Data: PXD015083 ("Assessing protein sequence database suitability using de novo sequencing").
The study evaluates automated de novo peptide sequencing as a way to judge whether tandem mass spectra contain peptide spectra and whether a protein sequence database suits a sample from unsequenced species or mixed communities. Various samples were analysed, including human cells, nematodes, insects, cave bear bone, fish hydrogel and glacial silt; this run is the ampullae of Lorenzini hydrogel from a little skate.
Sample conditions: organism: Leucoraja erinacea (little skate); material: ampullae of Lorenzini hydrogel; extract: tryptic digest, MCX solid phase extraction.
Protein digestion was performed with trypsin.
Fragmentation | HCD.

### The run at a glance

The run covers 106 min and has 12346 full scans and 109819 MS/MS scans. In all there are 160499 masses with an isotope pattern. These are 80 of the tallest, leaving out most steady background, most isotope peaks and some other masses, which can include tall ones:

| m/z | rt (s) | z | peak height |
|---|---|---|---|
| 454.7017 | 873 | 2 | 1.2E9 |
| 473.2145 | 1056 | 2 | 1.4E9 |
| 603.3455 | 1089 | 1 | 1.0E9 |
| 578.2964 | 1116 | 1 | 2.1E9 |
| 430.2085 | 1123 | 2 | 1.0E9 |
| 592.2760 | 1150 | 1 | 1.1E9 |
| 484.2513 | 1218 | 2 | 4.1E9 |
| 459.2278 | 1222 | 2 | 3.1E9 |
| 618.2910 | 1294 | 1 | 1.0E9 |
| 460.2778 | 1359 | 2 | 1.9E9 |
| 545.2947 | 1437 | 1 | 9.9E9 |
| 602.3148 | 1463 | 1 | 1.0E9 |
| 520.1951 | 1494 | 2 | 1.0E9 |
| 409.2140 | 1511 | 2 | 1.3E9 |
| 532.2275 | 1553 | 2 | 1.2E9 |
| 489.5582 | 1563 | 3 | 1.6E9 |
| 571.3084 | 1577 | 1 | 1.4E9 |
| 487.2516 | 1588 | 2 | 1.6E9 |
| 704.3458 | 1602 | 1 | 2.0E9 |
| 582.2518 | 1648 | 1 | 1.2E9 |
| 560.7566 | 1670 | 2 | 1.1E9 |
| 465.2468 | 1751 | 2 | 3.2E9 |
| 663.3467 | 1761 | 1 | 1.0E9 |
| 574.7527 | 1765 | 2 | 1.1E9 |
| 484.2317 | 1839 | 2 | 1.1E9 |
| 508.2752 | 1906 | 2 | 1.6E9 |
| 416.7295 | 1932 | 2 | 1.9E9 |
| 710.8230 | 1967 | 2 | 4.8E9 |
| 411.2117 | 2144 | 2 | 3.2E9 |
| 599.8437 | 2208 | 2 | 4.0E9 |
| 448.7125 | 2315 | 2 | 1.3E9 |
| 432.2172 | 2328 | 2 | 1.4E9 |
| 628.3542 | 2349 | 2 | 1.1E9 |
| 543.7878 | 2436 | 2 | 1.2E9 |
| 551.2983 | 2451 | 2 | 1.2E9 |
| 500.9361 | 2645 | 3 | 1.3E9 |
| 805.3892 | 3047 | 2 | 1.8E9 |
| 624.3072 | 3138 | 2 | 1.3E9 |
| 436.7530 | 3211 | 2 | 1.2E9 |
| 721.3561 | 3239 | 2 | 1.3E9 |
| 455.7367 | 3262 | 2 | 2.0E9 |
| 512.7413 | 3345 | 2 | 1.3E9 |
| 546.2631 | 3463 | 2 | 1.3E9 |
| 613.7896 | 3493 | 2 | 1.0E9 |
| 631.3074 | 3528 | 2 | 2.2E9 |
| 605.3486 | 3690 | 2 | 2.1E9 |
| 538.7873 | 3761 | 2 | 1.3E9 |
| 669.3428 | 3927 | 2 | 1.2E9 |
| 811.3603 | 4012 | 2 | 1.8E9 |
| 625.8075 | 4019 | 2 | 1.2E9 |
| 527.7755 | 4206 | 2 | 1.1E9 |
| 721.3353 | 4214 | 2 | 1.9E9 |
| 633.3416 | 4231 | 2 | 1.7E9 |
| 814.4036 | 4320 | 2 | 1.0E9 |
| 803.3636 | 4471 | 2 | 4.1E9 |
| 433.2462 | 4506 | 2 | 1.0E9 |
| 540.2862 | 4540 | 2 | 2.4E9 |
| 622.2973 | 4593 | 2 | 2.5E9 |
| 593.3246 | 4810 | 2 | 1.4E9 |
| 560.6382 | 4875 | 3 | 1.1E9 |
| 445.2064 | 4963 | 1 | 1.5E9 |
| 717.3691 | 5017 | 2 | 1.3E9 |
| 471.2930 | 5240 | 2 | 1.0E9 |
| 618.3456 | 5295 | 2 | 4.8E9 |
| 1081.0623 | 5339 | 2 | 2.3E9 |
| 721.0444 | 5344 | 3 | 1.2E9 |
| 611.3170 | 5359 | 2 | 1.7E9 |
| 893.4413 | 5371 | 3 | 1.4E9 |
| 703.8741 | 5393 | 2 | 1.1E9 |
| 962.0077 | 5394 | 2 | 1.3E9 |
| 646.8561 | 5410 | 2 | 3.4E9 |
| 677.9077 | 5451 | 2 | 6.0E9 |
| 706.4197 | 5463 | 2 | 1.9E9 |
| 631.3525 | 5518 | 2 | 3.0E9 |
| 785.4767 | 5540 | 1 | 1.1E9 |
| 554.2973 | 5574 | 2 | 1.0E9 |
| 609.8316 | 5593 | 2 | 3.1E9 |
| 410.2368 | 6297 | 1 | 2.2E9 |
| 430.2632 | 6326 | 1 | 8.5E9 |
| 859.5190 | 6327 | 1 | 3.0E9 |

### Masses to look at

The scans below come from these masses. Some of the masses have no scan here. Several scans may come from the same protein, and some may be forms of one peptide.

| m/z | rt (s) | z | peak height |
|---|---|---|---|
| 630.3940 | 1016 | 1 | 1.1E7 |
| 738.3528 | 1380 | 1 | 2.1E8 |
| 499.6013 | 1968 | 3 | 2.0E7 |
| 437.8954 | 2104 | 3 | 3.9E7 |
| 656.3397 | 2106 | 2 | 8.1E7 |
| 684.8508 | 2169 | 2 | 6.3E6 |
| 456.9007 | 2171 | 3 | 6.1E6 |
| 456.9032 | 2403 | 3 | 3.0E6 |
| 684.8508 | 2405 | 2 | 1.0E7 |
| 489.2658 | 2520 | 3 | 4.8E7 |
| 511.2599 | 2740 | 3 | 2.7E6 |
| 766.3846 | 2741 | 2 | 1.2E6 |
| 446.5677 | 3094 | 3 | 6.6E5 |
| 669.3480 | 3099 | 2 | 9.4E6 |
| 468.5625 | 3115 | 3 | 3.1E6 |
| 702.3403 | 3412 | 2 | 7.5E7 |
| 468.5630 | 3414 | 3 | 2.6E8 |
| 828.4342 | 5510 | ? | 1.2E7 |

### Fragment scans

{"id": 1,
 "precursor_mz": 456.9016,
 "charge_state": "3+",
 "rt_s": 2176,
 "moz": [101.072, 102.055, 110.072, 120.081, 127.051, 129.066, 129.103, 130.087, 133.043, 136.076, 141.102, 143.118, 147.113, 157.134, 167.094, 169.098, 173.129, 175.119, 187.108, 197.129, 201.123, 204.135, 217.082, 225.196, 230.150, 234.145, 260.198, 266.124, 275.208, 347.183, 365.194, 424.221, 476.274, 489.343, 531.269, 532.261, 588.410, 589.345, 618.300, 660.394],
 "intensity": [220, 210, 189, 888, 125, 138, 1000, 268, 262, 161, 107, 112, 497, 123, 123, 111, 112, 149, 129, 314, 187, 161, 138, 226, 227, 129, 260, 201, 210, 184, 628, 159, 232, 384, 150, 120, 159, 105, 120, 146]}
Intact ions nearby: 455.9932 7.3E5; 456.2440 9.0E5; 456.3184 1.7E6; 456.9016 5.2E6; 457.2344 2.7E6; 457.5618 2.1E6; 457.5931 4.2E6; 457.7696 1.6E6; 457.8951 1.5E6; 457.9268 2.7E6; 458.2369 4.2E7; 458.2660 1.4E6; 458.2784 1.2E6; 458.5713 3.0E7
What it could be:
  (cam)-HAVPSC(cam)AISEIK (70%)
  something else (30%)
From: Transcobalamin 1 (TCN1, A0A0B4UD87, Leucoraja erinaceus), if the peptide is right
Marked peaks:
| m/z | ion |
|---|---|
| 102.055 | imm(E) |
| 110.072 | imm(H) |
| 129.103 | y1-H2O |
| 130.087 | y1-NH3 |
| 133.043 | imm(C(cam)) |
| 147.113 | y1 |
| 167.094 | a1 |
| 260.198 | y2 |
| 266.124 | b2 |
| 347.183 | b3-H2O |
| 365.194 | b3 |
| 476.274 | y4 |
| 531.269 | b5-H2O |
| 660.394 | y6 |

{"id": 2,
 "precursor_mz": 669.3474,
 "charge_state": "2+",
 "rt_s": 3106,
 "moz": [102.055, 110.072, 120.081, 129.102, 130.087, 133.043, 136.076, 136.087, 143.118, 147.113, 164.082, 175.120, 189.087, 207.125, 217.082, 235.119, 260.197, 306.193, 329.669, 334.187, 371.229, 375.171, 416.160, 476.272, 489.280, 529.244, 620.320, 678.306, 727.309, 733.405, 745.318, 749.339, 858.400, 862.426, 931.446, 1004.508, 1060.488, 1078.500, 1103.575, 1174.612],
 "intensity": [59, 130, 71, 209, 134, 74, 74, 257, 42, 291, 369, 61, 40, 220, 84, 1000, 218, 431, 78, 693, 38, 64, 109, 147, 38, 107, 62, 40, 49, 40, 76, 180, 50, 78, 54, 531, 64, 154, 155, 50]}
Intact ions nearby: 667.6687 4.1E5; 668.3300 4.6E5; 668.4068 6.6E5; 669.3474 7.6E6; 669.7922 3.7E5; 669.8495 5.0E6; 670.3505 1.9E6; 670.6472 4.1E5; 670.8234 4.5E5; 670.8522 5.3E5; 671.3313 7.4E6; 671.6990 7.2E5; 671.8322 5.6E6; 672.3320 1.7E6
What it could be:
  (+26)-HAVPSC(cam)AISEIK (85%)
  something else (15%)
From: Transcobalamin 1 (TCN1, A0A0B4UD87, Leucoraja erinaceus)
Marked peaks:
| m/z | ion |
|---|---|
| 102.055 | imm(E) |
| 110.072 | imm(H) |
| 129.102 | y1-H2O |
| 130.087 | y1-NH3 |
| 133.043 | imm(C(cam)) |
| 136.087 | a1 |
| 147.113 | y1 |
| 164.082 | b1 |
| 189.087 | int(SE-CO) |
| 207.125 | a2 |
| 217.082 | int(SE) |
| 235.119 | b2 |
| 260.197 | y2 |
| 306.193 | a3 |
| 334.187 | b3 |
| 371.229 | y3-H2O |
| 375.171 | b7++ |
| 416.160 | int(PSC(cam)A) |
| 476.272 | y4 |
| 529.244 | int(PSC(cam)AI) |
| 678.306 | b6 |
| 749.339 | b7 |
| 862.426 | b8 |
| 931.446 | b9-H2O |
| 1004.508 | y9 |
| 1060.488 | b10-H2O |
| 1078.500 | b10 |
| 1103.575 | y10 |
| 1174.612 | y11 |

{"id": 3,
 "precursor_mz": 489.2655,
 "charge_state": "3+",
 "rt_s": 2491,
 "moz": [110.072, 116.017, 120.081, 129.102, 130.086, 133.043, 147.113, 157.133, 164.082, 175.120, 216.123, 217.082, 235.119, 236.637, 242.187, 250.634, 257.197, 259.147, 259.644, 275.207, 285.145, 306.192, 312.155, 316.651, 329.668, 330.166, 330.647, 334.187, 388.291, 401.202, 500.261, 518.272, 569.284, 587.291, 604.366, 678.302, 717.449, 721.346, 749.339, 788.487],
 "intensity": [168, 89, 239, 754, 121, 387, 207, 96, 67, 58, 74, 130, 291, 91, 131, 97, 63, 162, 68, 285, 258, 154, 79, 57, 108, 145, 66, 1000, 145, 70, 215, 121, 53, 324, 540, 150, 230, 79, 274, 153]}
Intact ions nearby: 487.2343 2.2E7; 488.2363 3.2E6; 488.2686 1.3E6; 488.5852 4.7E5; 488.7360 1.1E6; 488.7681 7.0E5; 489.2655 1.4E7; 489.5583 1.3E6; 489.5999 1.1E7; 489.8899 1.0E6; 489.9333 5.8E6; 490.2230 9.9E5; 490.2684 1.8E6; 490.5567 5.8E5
Relative to scan 2, the neutral mass is about 128.09 Da heavier. Recurring here: that scan's b1, b2, b3, b6, b7 and y1. Moved by the same mass: that scan's y2 to 388.291 (y3 here), y4 to 604.366 (y5 here).
What it could be:
  (+26)-HAVPSC(cam)AISEIKK (90%)
From: Transcobalamin 1 (TCN1, A0A0B4UD87, Leucoraja erinaceus)
Marked peaks:
| m/z | ion |
|---|---|
| 110.072 | imm(H) |
| 129.102 | y1-H2O |
| 130.086 | y1-NH3 |
| 133.043 | imm(C(cam)) |
| 147.113 | y1 |
| 164.082 | b1 |
| 216.123 | b4++ |
| 217.082 | int(SE) |
| 235.119 | b2 |
| 242.187 | int(IK) |
| 250.634 | b5-H2O++ |
| 257.197 | y2-H2O |
| 275.207 | y2 |
| 306.192 | a3 |
| 312.155 | int(ISE-H2O) |
| 330.166 | int(ISE) |
| 330.647 | b6-H2O++ |
| 334.187 | b3 |
| 388.291 | y3 |
| 401.202 | int(AISE) |
| 500.261 | b5-H2O |
| 518.272 | b5 |
| 587.291 | b11-H2O++ |
| 604.366 | y5 |
| 678.302 | b6 |
| 717.449 | y6 |
| 721.346 | a7 |
| 749.339 | b7 |
| 788.487 | y7 |

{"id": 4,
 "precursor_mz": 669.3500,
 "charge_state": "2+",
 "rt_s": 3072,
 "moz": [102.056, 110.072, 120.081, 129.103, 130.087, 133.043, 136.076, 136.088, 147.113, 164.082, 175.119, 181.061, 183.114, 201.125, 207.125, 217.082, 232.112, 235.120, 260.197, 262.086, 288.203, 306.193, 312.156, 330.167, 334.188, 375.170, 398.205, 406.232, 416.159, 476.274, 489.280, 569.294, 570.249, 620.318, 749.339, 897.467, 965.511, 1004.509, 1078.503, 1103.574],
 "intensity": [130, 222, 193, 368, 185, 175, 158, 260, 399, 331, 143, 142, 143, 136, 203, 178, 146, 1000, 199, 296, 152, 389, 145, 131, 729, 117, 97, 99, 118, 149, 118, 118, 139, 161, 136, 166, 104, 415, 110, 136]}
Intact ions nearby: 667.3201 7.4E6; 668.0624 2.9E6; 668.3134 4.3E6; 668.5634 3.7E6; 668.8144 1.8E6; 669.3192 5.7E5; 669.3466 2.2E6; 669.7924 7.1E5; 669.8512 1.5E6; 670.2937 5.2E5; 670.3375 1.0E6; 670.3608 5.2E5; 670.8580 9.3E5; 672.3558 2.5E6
The same precursor as scan 2. Shared peaks include that scan's b7, b7++, b10, y1, y2, y4, y9 and y10.
What it could be:
  (+26)-HAVPSC(cam)AISEIK (90%)
From: Transcobalamin 1 (TCN1, A0A0B4UD87, Leucoraja erinaceus)
Marked peaks:
| m/z | ion |
|---|---|
| 102.056 | imm(E) |
| 110.072 | imm(H) |
| 129.103 | y1-H2O |
| 130.087 | y1-NH3 |
| 133.043 | imm(C(cam)) |
| 136.088 | a1 |
| 147.113 | y1 |
| 164.082 | b1 |
| 183.114 | int(IS-H2O) |
| 201.125 | int(IS) |
| 207.125 | a2 |
| 217.082 | int(SE) |
| 235.120 | b2 |
| 260.197 | y2 |
| 306.193 | a3 |
| 312.156 | int(ISE-H2O) |
| 330.167 | int(ISE) |
| 334.188 | b3 |
| 375.170 | b7++ |
| 416.159 | int(PSC(cam)A) |
| 476.274 | y4 |
| 749.339 | b7 |
| 1004.509 | y9 |
| 1078.503 | b10 |
| 1103.574 | y10 |

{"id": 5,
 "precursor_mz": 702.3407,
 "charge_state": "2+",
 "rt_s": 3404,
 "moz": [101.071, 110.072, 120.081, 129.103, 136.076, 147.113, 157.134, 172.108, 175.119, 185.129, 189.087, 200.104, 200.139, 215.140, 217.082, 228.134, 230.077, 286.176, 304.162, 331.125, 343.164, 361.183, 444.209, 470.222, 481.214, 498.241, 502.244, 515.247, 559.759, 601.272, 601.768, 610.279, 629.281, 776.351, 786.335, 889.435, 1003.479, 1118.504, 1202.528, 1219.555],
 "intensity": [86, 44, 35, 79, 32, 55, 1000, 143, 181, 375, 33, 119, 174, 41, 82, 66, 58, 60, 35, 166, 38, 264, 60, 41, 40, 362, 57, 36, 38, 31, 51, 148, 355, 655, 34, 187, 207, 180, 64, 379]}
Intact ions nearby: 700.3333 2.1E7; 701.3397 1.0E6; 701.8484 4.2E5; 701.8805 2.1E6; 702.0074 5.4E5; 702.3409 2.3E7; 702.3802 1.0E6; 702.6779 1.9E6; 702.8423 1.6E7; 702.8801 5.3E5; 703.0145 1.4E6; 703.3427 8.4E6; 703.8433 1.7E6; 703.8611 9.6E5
What it could be:
  AITDNLFMHGER (99%)
From: Transcobalamin 1 (TCN1, A0A0B4UD87, Leucoraja erinaceus)
Marked peaks:
| m/z | ion |
|---|---|
| 110.072 | imm(H) |
| 120.081 | imm(F) |
| 157.134 | a2 |
| 175.119 | y1 |
| 185.129 | b2 |
| 189.087 | int(TD-CO) |
| 200.139 | int(NL-CO) |
| 215.140 | int(IT) |
| 217.082 | int(TD) |
| 228.134 | int(NL) |
| 230.077 | int(DN) |
| 286.176 | b3 |
| 304.162 | y2 |
| 331.125 | int(TDN) |
| 343.164 | int(DNL) |
| 361.183 | y3 |
| 444.209 | int(ITDN) |
| 481.214 | y4-NH3 |
| 498.241 | y4 |
| 502.244 | y8++ |
| 515.247 | b5 |
| 559.759 | y9++ |
| 601.272 | y10-H2O++ |
| 601.768 | y10-NH3++ |
| 610.279 | y10++ |
| 629.281 | y5 |
| 776.351 | y6 |
| 889.435 | y7 |
| 1003.479 | y8 |
| 1118.504 | y9 |
| 1202.528 | y10-NH3 |
| 1219.555 | y10 |

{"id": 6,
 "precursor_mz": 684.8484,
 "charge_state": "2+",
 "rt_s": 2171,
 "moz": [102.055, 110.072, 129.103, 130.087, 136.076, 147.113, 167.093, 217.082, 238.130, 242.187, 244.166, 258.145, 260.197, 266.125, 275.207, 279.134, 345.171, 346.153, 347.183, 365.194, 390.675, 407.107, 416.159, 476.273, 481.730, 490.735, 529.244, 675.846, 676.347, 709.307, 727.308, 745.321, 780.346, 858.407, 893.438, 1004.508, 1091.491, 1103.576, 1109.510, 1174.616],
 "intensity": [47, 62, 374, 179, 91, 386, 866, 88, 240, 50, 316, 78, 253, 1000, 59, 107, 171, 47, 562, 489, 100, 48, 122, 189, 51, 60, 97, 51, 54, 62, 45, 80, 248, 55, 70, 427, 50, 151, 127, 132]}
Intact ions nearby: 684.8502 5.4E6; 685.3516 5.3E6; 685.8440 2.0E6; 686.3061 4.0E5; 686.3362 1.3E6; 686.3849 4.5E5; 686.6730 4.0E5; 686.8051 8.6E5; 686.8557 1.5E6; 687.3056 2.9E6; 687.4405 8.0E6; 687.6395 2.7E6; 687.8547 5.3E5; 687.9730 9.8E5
Compared with scan 4, the neutral mass is about 31.00 Da heavier. Shared peaks include that scan's y1, y2, y4, y9 and y10. Shifted by that mass, divided by the ion's charge: that scan's b3 to 365.194, b7 to 780.346, b7++ to 390.675, b10 to 1109.510.
What it could be:
  (cam)-HAVPSC(cam)AISEIK (85%)
  something else (15%)
From: Transcobalamin 1 (TCN1, A0A0B4UD87, Leucoraja erinaceus)
Marked peaks:
| m/z | ion |
|---|---|
| 102.055 | imm(E) |
| 110.072 | imm(H) |
| 129.103 | y1-H2O |
| 130.087 | y1-NH3 |
| 147.113 | y1 |
| 167.093 | a1 |
| 217.082 | int(SE) |
| 238.130 | a2 |
| 242.187 | y2-H2O |
| 260.197 | y2 |
| 266.125 | b2 |
| 346.153 | b6-H2O++ |
| 347.183 | b3-H2O |
| 365.194 | b3 |
| 390.675 | b7++ |
| 416.159 | int(PSC(cam)A) |
| 476.273 | y4 |
| 481.730 | b9-H2O++ |
| 490.735 | b9++ |
| 529.244 | int(PSC(cam)AI) |
| 675.846 | p-H2O++ |
| 676.347 | p-H2O++ iso1 |
| 709.307 | b6 |
| 780.346 | b7 |
| 893.438 | b8 |
| 1004.508 | y9 |
| 1091.491 | b10-H2O |
| 1103.576 | y10 |
| 1109.510 | b10 |
| 1174.616 | y11 |

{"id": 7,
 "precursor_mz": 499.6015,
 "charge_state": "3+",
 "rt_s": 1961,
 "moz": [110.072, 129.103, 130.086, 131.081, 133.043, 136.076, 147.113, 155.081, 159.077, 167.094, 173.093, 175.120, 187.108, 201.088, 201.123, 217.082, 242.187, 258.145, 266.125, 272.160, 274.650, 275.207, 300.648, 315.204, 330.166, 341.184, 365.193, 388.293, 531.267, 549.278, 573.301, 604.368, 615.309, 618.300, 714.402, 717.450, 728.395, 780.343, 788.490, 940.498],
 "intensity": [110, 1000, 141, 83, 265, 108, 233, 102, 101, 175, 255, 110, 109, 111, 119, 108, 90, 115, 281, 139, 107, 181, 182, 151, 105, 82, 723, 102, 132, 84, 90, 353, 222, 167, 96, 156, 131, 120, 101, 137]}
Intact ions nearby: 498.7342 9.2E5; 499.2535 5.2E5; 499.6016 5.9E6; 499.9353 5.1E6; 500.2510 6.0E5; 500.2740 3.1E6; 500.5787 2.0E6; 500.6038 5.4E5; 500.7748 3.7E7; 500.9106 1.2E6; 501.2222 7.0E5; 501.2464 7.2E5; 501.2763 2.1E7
Compared with scan 3, this peptide measures about 31.01 Da heavier. Shared peaks include that scan's y1, y2, y3, y5, y6 and y7. Moved by the same mass: scan 3's b2 to 266.125, b3 to 365.193, b5 to 549.278, b7 to 780.343.
What it could be:
  (cam)-HAVPSC(cam)AISEIKK (75%)
  something else (25%)
From: Transcobalamin 1 (TCN1, A0A0B4UD87, Leucoraja erinaceus), if the peptide is right
Marked peaks:
| m/z | ion |
|---|---|
| 110.072 | imm(H) |
| 129.103 | y1-H2O |
| 130.086 | y1-NH3 |
| 133.043 | imm(C(cam)) |
| 147.113 | y1 |
| 167.094 | a1 |
| 201.123 | int(IS) |
| 217.082 | int(SE) |
| 242.187 | int(IK) |
| 266.125 | b2 |
| 272.160 | int(AIS) |
| 275.207 | y2 |
| 330.166 | int(ISE) |
| 365.193 | b3 |
| 388.293 | y3 |
| 531.267 | b5-H2O |
| 549.278 | b5 |
| 604.368 | y5 |
| 717.450 | y6 |
| 780.343 | b7 |
| 788.490 | y7 |

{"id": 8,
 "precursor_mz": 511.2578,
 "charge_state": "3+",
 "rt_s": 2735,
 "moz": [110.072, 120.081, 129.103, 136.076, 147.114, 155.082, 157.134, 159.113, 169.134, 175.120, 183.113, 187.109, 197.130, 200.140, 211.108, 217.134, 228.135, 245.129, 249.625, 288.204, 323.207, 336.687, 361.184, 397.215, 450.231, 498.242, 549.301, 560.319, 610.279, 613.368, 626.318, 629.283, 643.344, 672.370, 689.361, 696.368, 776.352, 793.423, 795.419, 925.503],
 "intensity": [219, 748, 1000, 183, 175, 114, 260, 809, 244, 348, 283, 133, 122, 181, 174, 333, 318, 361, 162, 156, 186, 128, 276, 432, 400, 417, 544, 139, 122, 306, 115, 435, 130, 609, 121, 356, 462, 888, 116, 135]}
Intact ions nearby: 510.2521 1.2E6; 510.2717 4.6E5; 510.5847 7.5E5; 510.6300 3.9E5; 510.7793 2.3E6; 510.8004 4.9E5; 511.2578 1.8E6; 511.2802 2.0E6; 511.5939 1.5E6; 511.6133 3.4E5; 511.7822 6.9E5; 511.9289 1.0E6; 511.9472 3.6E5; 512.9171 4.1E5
Relative to scan 5, the neutral mass is about 128.08 Da heavier. Shared peaks include scan 5's y1, y3, y4, y5, y6 and y10++. Moved by the same mass: that scan's b5 to 643.344 (b6 here).
What it could be:
  KAITDNLFMHGER (90%)
From: Transcobalamin 1 (TCN1, A0A0B4UD87, Leucoraja erinaceus)
Marked peaks:
| m/z | ion |
|---|---|
| 110.072 | imm(H) |
| 120.081 | imm(F) |
| 175.120 | y1 |
| 183.113 | b2-NH3 |
| 200.140 | b2 |
| 249.625 | y4++ |
| 361.184 | y3 |
| 498.242 | y4 |
| 610.279 | y10++ |
| 626.318 | b6-NH3 |
| 629.283 | y5 |
| 643.344 | b6 |
| 776.352 | y6 |

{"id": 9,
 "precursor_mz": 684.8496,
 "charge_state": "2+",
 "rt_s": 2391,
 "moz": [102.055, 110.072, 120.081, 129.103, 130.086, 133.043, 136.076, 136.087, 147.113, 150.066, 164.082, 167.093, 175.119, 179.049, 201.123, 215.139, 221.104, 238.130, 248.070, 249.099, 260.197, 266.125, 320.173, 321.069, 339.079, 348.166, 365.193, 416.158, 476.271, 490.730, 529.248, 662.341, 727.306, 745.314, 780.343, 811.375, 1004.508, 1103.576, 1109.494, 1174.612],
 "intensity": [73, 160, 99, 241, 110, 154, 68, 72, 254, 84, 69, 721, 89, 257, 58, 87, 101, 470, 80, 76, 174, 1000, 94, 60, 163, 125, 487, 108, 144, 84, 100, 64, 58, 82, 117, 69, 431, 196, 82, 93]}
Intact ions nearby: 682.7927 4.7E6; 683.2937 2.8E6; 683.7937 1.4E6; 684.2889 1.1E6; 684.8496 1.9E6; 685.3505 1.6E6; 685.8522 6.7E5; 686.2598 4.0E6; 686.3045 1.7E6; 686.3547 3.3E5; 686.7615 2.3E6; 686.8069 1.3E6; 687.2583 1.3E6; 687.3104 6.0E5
The same precursor as scan 6, but 4 min later. Recurring here: that scan's b9++, b10, y1, y2, y4, y9, y10 and y11.
What it could be:
  (cam)-HAVPSC(cam)AISEIK (90%)
From: Transcobalamin 1 (TCN1, A0A0B4UD87, Leucoraja erinaceus)
Marked peaks:
| m/z | ion |
|---|---|
| 102.055 | imm(E) |
| 110.072 | imm(H) |
| 129.103 | y1-H2O |
| 130.086 | y1-NH3 |
| 133.043 | imm(C(cam)) |
| 147.113 | y1 |
| 167.093 | a1 |
| 201.123 | int(IS) |
| 238.130 | a2 |
| 248.070 | int(SC(cam)) |
| 260.197 | y2 |
| 266.125 | b2 |
| 365.193 | b3 |
| 416.158 | int(PSC(cam)A) |
| 476.271 | y4 |
| 490.730 | b9++ |
| 780.343 | b7 |
| 1004.508 | y9 |
| 1103.576 | y10 |
| 1109.494 | b10 |
| 1174.612 | y11 |

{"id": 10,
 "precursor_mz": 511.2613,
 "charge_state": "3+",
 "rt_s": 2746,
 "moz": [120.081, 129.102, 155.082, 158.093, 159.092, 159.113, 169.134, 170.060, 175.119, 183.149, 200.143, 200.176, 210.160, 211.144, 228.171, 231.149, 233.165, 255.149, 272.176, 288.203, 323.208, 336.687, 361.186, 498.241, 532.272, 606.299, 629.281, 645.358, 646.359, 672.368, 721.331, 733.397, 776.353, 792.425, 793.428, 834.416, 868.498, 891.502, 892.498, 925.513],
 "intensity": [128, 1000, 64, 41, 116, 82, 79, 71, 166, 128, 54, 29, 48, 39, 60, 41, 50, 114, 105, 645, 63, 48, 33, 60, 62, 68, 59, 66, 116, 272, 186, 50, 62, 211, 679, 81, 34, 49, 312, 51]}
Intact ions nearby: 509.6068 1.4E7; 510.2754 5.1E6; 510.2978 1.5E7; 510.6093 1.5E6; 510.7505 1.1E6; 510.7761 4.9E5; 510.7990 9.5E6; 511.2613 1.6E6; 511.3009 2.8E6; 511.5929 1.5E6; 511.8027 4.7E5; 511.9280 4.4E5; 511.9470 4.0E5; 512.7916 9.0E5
The same precursor as scan 8 and at about the same time. The peaks in common include scan 8's b2, y1, y3, y4, y5 and y6.
What it could be:
  KAITDNLFMHGER (90%)
From: Transcobalamin 1 (TCN1, A0A0B4UD87, Leucoraja erinaceus)
Marked peaks:
| m/z | ion |
|---|---|
| 120.081 | imm(F) |
| 158.093 | y1-NH3 |
| 175.119 | y1 |
| 200.143 | b2 |
| 361.186 | y3 |
| 498.241 | y4 |
| 606.299 | b11-NH3++ |
| 629.281 | y5 |
| 776.353 | y6 |

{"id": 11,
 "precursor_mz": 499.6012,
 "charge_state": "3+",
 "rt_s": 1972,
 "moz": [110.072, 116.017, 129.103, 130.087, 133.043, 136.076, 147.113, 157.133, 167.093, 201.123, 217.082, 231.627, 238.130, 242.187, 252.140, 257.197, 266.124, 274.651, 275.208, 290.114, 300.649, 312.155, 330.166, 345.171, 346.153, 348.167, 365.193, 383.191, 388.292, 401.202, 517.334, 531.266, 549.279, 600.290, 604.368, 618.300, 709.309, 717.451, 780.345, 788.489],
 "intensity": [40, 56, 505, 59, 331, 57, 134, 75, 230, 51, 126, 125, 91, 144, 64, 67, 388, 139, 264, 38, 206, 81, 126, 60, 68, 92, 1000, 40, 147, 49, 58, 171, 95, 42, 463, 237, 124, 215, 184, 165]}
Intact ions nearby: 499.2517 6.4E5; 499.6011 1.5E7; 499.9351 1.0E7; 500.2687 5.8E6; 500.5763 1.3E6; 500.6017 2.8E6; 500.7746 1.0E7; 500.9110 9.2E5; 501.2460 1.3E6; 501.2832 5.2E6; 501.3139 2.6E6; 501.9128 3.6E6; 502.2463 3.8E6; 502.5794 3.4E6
Against scan 3, this peptide measures about 31.01 Da heavier. Shared peaks include scan 3's y1, y2, y3, y5, y6 and y7. Shifted by that mass, divided by the ion's charge: that scan's b2 to 266.124, b3 to 365.193, b4++ to 231.627, b5 to 549.279, b6 to 709.309.
What it could be:
  (cam)-HAVPSC(cam)AISEIKK (70%)
  something else (30%)
From: Transcobalamin 1 (TCN1, A0A0B4UD87, Leucoraja erinaceus), if the peptide is right
Marked peaks:
| m/z | ion |
|---|---|
| 110.072 | imm(H) |
| 129.103 | y1-H2O |
| 130.087 | y1-NH3 |
| 133.043 | imm(C(cam)) |
| 147.113 | y1 |
| 167.093 | a1 |
| 201.123 | int(IS) |
| 217.082 | int(SE) |
| 231.627 | b4++ |
| 238.130 | a2 |
| 242.187 | int(IK) |
| 257.197 | y2-H2O |
| 266.124 | b2 |
| 275.208 | y2 |
| 312.155 | int(ISE-H2O) |
| 330.166 | int(ISE) |
| 346.153 | b6-H2O++ |
| 365.193 | b3 |
| 388.292 | y3 |
| 401.202 | int(AISE) |
| 517.334 | y4 |
| 531.266 | b5-H2O |
| 549.279 | b5 |
| 604.368 | y5 |
| 709.309 | b6 |
| 717.451 | y6 |
| 780.345 | b7 |
| 788.489 | y7 |

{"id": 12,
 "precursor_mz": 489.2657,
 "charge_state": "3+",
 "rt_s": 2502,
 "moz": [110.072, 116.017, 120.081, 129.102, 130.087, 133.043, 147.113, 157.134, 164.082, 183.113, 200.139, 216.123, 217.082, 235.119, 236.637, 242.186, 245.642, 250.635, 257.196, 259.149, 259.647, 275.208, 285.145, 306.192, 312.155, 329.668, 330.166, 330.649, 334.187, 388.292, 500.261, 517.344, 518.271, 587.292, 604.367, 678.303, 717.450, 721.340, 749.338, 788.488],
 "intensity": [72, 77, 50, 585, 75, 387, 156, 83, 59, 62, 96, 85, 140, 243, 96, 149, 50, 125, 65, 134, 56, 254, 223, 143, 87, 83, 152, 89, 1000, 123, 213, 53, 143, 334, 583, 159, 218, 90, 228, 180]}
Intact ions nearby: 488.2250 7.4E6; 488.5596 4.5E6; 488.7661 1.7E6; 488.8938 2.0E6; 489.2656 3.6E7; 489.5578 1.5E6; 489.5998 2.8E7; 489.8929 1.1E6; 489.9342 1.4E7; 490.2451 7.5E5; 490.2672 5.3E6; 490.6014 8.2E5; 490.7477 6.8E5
The same precursor as scan 3 and at about the same time. Shared peaks include that scan's b6, b7, y1, y2, y3, y5, y6 and y7.
What it could be:
  (+26)-HAVPSC(cam)AISEIKK (90%)
From: Transcobalamin 1 (TCN1, A0A0B4UD87, Leucoraja erinaceus)
Marked peaks:
| m/z | ion |
|---|---|
| 110.072 | imm(H) |
| 129.102 | y1-H2O |
| 130.087 | y1-NH3 |
| 133.043 | imm(C(cam)) |
| 147.113 | y1 |
| 164.082 | b1 |
| 216.123 | b4++ |
| 217.082 | int(SE) |
| 235.119 | b2 |
| 242.186 | int(IK) |
| 250.635 | b5-H2O++ |
| 257.196 | y2-H2O |
| 275.208 | y2 |
| 306.192 | a3 |
| 312.155 | int(ISE-H2O) |
| 330.166 | int(ISE) |
| 330.649 | b6-H2O++ |
| 334.187 | b3 |
| 388.292 | y3 |
| 500.261 | b5-H2O |
| 518.271 | b5 |
| 587.292 | b11-H2O++ |
| 604.367 | y5 |
| 678.303 | b6 |
| 717.450 | y6 |
| 721.340 | a7 |
| 749.338 | b7 |
| 788.488 | y7 |

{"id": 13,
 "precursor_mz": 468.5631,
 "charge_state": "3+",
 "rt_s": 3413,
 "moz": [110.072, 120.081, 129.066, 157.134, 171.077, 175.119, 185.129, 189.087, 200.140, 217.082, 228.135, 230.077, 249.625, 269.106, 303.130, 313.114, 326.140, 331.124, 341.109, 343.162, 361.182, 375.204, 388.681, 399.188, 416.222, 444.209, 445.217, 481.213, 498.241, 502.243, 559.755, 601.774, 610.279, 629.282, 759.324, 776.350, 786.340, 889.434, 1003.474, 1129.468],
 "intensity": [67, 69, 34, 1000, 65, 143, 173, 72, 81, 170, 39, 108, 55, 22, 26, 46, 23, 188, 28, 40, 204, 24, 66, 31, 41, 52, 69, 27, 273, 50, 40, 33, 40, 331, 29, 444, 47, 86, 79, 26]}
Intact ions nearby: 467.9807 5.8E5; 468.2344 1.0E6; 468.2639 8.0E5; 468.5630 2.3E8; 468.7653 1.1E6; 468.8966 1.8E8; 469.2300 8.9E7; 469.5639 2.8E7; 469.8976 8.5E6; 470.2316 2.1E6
The same neutral mass as scan 5, at another charge and at about the same time. The peaks in common include that scan's y4, y5, y6, y7, y8, y8++, y9++ and y10++.
What it could be:
  AITDNLFMHGER (99%)
From: Transcobalamin 1 (TCN1, A0A0B4UD87, Leucoraja erinaceus)
Marked peaks:
| m/z | ion |
|---|---|
| 110.072 | imm(H) |
| 120.081 | imm(F) |
| 157.134 | a2 |
| 175.119 | y1 |
| 185.129 | b2 |
| 189.087 | int(TD-CO) |
| 200.140 | int(NL-CO) |
| 217.082 | int(TD) |
| 228.135 | int(NL) |
| 230.077 | int(DN) |
| 249.625 | y4++ |
| 269.106 | int(MH) |
| 313.114 | int(TDN-H2O) |
| 331.124 | int(TDN) |
| 343.162 | int(DNL) |
| 361.182 | y3 |
| 375.204 | int(NLF) |
| 388.681 | y6++ |
| 444.209 | int(ITDN) |
| 445.217 | y7++ |
| 481.213 | y4-NH3 |
| 498.241 | y4 |
| 502.243 | y8++ |
| 559.755 | y9++ |
| 610.279 | y10++ |
| 629.282 | y5 |
| 759.324 | y6-NH3 |
| 776.350 | y6 |
| 889.434 | y7 |
| 1003.474 | y8 |

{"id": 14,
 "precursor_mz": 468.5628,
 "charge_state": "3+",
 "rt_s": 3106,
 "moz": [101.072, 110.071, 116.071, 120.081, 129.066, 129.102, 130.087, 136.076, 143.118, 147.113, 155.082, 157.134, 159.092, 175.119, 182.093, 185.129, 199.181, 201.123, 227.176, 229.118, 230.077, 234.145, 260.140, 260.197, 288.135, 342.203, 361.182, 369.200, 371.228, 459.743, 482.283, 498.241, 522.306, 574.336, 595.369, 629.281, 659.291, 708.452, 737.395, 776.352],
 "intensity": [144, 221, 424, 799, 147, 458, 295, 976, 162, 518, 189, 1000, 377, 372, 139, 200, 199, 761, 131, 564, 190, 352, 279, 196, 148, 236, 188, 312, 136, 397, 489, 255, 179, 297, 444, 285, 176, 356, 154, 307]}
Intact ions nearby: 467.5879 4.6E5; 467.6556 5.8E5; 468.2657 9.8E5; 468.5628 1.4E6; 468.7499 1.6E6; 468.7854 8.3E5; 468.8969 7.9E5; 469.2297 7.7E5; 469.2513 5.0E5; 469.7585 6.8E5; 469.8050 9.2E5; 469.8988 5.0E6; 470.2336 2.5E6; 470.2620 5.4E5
Same neutral mass as scan 5, in a different charge state, but 5 min earlier. Recurring here: that scan's b2, y1, y3, y4, y5 and y6.
What it could be:
  AITDNLFMHGER (99%)
From: Transcobalamin 1 (TCN1, A0A0B4UD87, Leucoraja erinaceus)
Marked peaks:
| m/z | ion |
|---|---|
| 110.071 | imm(H) |
| 120.081 | imm(F) |
| 157.134 | a2 |
| 175.119 | y1 |
| 185.129 | b2 |
| 361.182 | y3 |
| 498.241 | y4 |
| 629.281 | y5 |
| 776.352 | y6 |

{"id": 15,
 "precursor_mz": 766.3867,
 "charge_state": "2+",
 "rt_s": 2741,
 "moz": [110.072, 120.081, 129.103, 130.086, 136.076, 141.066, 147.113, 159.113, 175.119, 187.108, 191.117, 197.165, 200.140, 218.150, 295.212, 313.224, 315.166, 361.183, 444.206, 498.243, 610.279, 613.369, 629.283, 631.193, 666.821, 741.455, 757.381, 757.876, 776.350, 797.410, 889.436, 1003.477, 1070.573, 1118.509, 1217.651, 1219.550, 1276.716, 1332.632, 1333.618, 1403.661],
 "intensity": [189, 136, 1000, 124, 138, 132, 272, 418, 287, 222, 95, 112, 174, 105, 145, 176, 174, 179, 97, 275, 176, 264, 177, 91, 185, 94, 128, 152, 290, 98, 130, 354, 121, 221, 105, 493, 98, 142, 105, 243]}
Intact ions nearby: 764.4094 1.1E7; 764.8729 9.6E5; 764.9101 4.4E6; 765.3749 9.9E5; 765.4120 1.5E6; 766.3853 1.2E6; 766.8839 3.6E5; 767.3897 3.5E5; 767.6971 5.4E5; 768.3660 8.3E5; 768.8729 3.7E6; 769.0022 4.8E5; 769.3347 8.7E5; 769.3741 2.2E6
Same neutral mass as scan 10, in a different charge state and at about the same time. The peaks in common include that scan's b2, y1, y3, y4, y5 and y6.
What it could be:
  KAITDNLFMHGER (99%)
From: Transcobalamin 1 (TCN1, A0A0B4UD87, Leucoraja erinaceus)
Marked peaks:
| m/z | ion |
|---|---|
| 110.072 | imm(H) |
| 120.081 | imm(F) |
| 175.119 | y1 |
| 200.140 | b2 |
| 295.212 | b3-H2O |
| 313.224 | b3 |
| 361.183 | y3 |
| 444.206 | int(ITDN) |
| 498.243 | y4 |
| 610.279 | y10++ |
| 629.283 | y5 |
| 666.821 | y11++ |
| 757.381 | p-H2O++ |
| 757.876 | p-NH3++ |
| 776.350 | y6 |
| 889.436 | y7 |
| 1003.477 | y8 |
| 1118.509 | y9 |
| 1219.550 | y10 |
| 1332.632 | y11 |
| 1403.661 | y12 |

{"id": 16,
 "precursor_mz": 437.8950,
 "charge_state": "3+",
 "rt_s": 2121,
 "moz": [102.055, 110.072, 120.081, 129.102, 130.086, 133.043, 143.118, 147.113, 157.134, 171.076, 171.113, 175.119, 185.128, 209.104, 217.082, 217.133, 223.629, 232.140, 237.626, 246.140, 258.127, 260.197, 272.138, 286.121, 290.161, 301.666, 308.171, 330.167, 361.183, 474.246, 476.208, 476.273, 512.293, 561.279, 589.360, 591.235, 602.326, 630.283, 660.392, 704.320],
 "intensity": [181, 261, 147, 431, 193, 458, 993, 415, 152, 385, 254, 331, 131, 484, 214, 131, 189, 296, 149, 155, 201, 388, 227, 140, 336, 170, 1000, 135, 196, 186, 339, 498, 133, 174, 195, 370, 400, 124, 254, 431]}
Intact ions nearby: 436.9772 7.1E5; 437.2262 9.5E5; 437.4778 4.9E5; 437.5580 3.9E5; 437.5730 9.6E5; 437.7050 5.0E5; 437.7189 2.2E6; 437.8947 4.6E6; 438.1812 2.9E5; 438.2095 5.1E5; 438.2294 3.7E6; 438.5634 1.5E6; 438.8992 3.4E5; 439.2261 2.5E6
Compared with scan 6, the neutral mass is about 57.02 Da lighter. The peaks in common include scan 6's y1, y2 and y4. Moved by the same mass: scan 6's b2 to 209.104, b3 to 308.171.
What it could be:
  HAVPSC(cam)AISEIK (99%)
From: Transcobalamin 1 (TCN1, A0A0B4UD87, Leucoraja erinaceus)
Marked peaks:
| m/z | ion |
|---|---|
| 102.055 | imm(E) |
| 110.072 | imm(H) |
| 129.102 | y1-H2O |
| 130.086 | y1-NH3 |
| 133.043 | imm(C(cam)) |
| 147.113 | y1 |
| 209.104 | b2 |
| 237.626 | b5-H2O++ |
| 260.197 | y2 |
| 290.161 | b3-H2O |
| 308.171 | b3 |
| 330.167 | int(ISE) |
| 474.246 | b5-H2O |
| 476.273 | y4 |
| 589.360 | y5 |
| 660.392 | y6 |

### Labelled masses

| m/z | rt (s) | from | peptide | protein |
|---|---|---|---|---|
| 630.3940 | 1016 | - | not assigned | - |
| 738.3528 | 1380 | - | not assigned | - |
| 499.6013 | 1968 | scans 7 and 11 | (cam)-HAVPSC(cam)AISEIKK (uncertain) | TCN1, if the peptide is right |
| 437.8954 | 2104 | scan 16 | HAVPSC(cam)AISEIK | TCN1 |
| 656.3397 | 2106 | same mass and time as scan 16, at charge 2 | HAVPSC(cam)AISEIK | TCN1 |
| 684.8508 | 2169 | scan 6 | (cam)-HAVPSC(cam)AISEIK | TCN1 |
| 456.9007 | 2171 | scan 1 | (cam)-HAVPSC(cam)AISEIK (uncertain) | TCN1, if the peptide is right |
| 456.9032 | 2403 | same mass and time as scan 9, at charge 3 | (cam)-HAVPSC(cam)AISEIK | TCN1 |
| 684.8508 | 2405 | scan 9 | (cam)-HAVPSC(cam)AISEIK | TCN1 |
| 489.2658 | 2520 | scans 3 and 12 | (+26)-HAVPSC(cam)AISEIKK | TCN1 |
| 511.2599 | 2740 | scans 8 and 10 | KAITDNLFMHGER | TCN1 |
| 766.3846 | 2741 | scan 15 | KAITDNLFMHGER | TCN1 |
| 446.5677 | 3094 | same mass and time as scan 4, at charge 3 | (+26)-HAVPSC(cam)AISEIK | TCN1 |
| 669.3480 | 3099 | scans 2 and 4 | (+26)-HAVPSC(cam)AISEIK | TCN1 |
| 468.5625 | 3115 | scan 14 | AITDNLFMHGER | TCN1 |
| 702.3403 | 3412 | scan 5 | AITDNLFMHGER | TCN1 |
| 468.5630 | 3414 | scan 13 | AITDNLFMHGER | TCN1 |
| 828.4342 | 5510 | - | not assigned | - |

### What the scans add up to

- Scans 2, 3, 4, 5, 6, 8, 9, 10, 12, 13, 14, 15 and 16: 4 peptides of Transcobalamin 1 (TCN1, A0A0B4UD87, Leucoraja erinaceus). These scans cover residues 156-180 of its 417 residues. Scans 1, 7 and 11 may belong here too.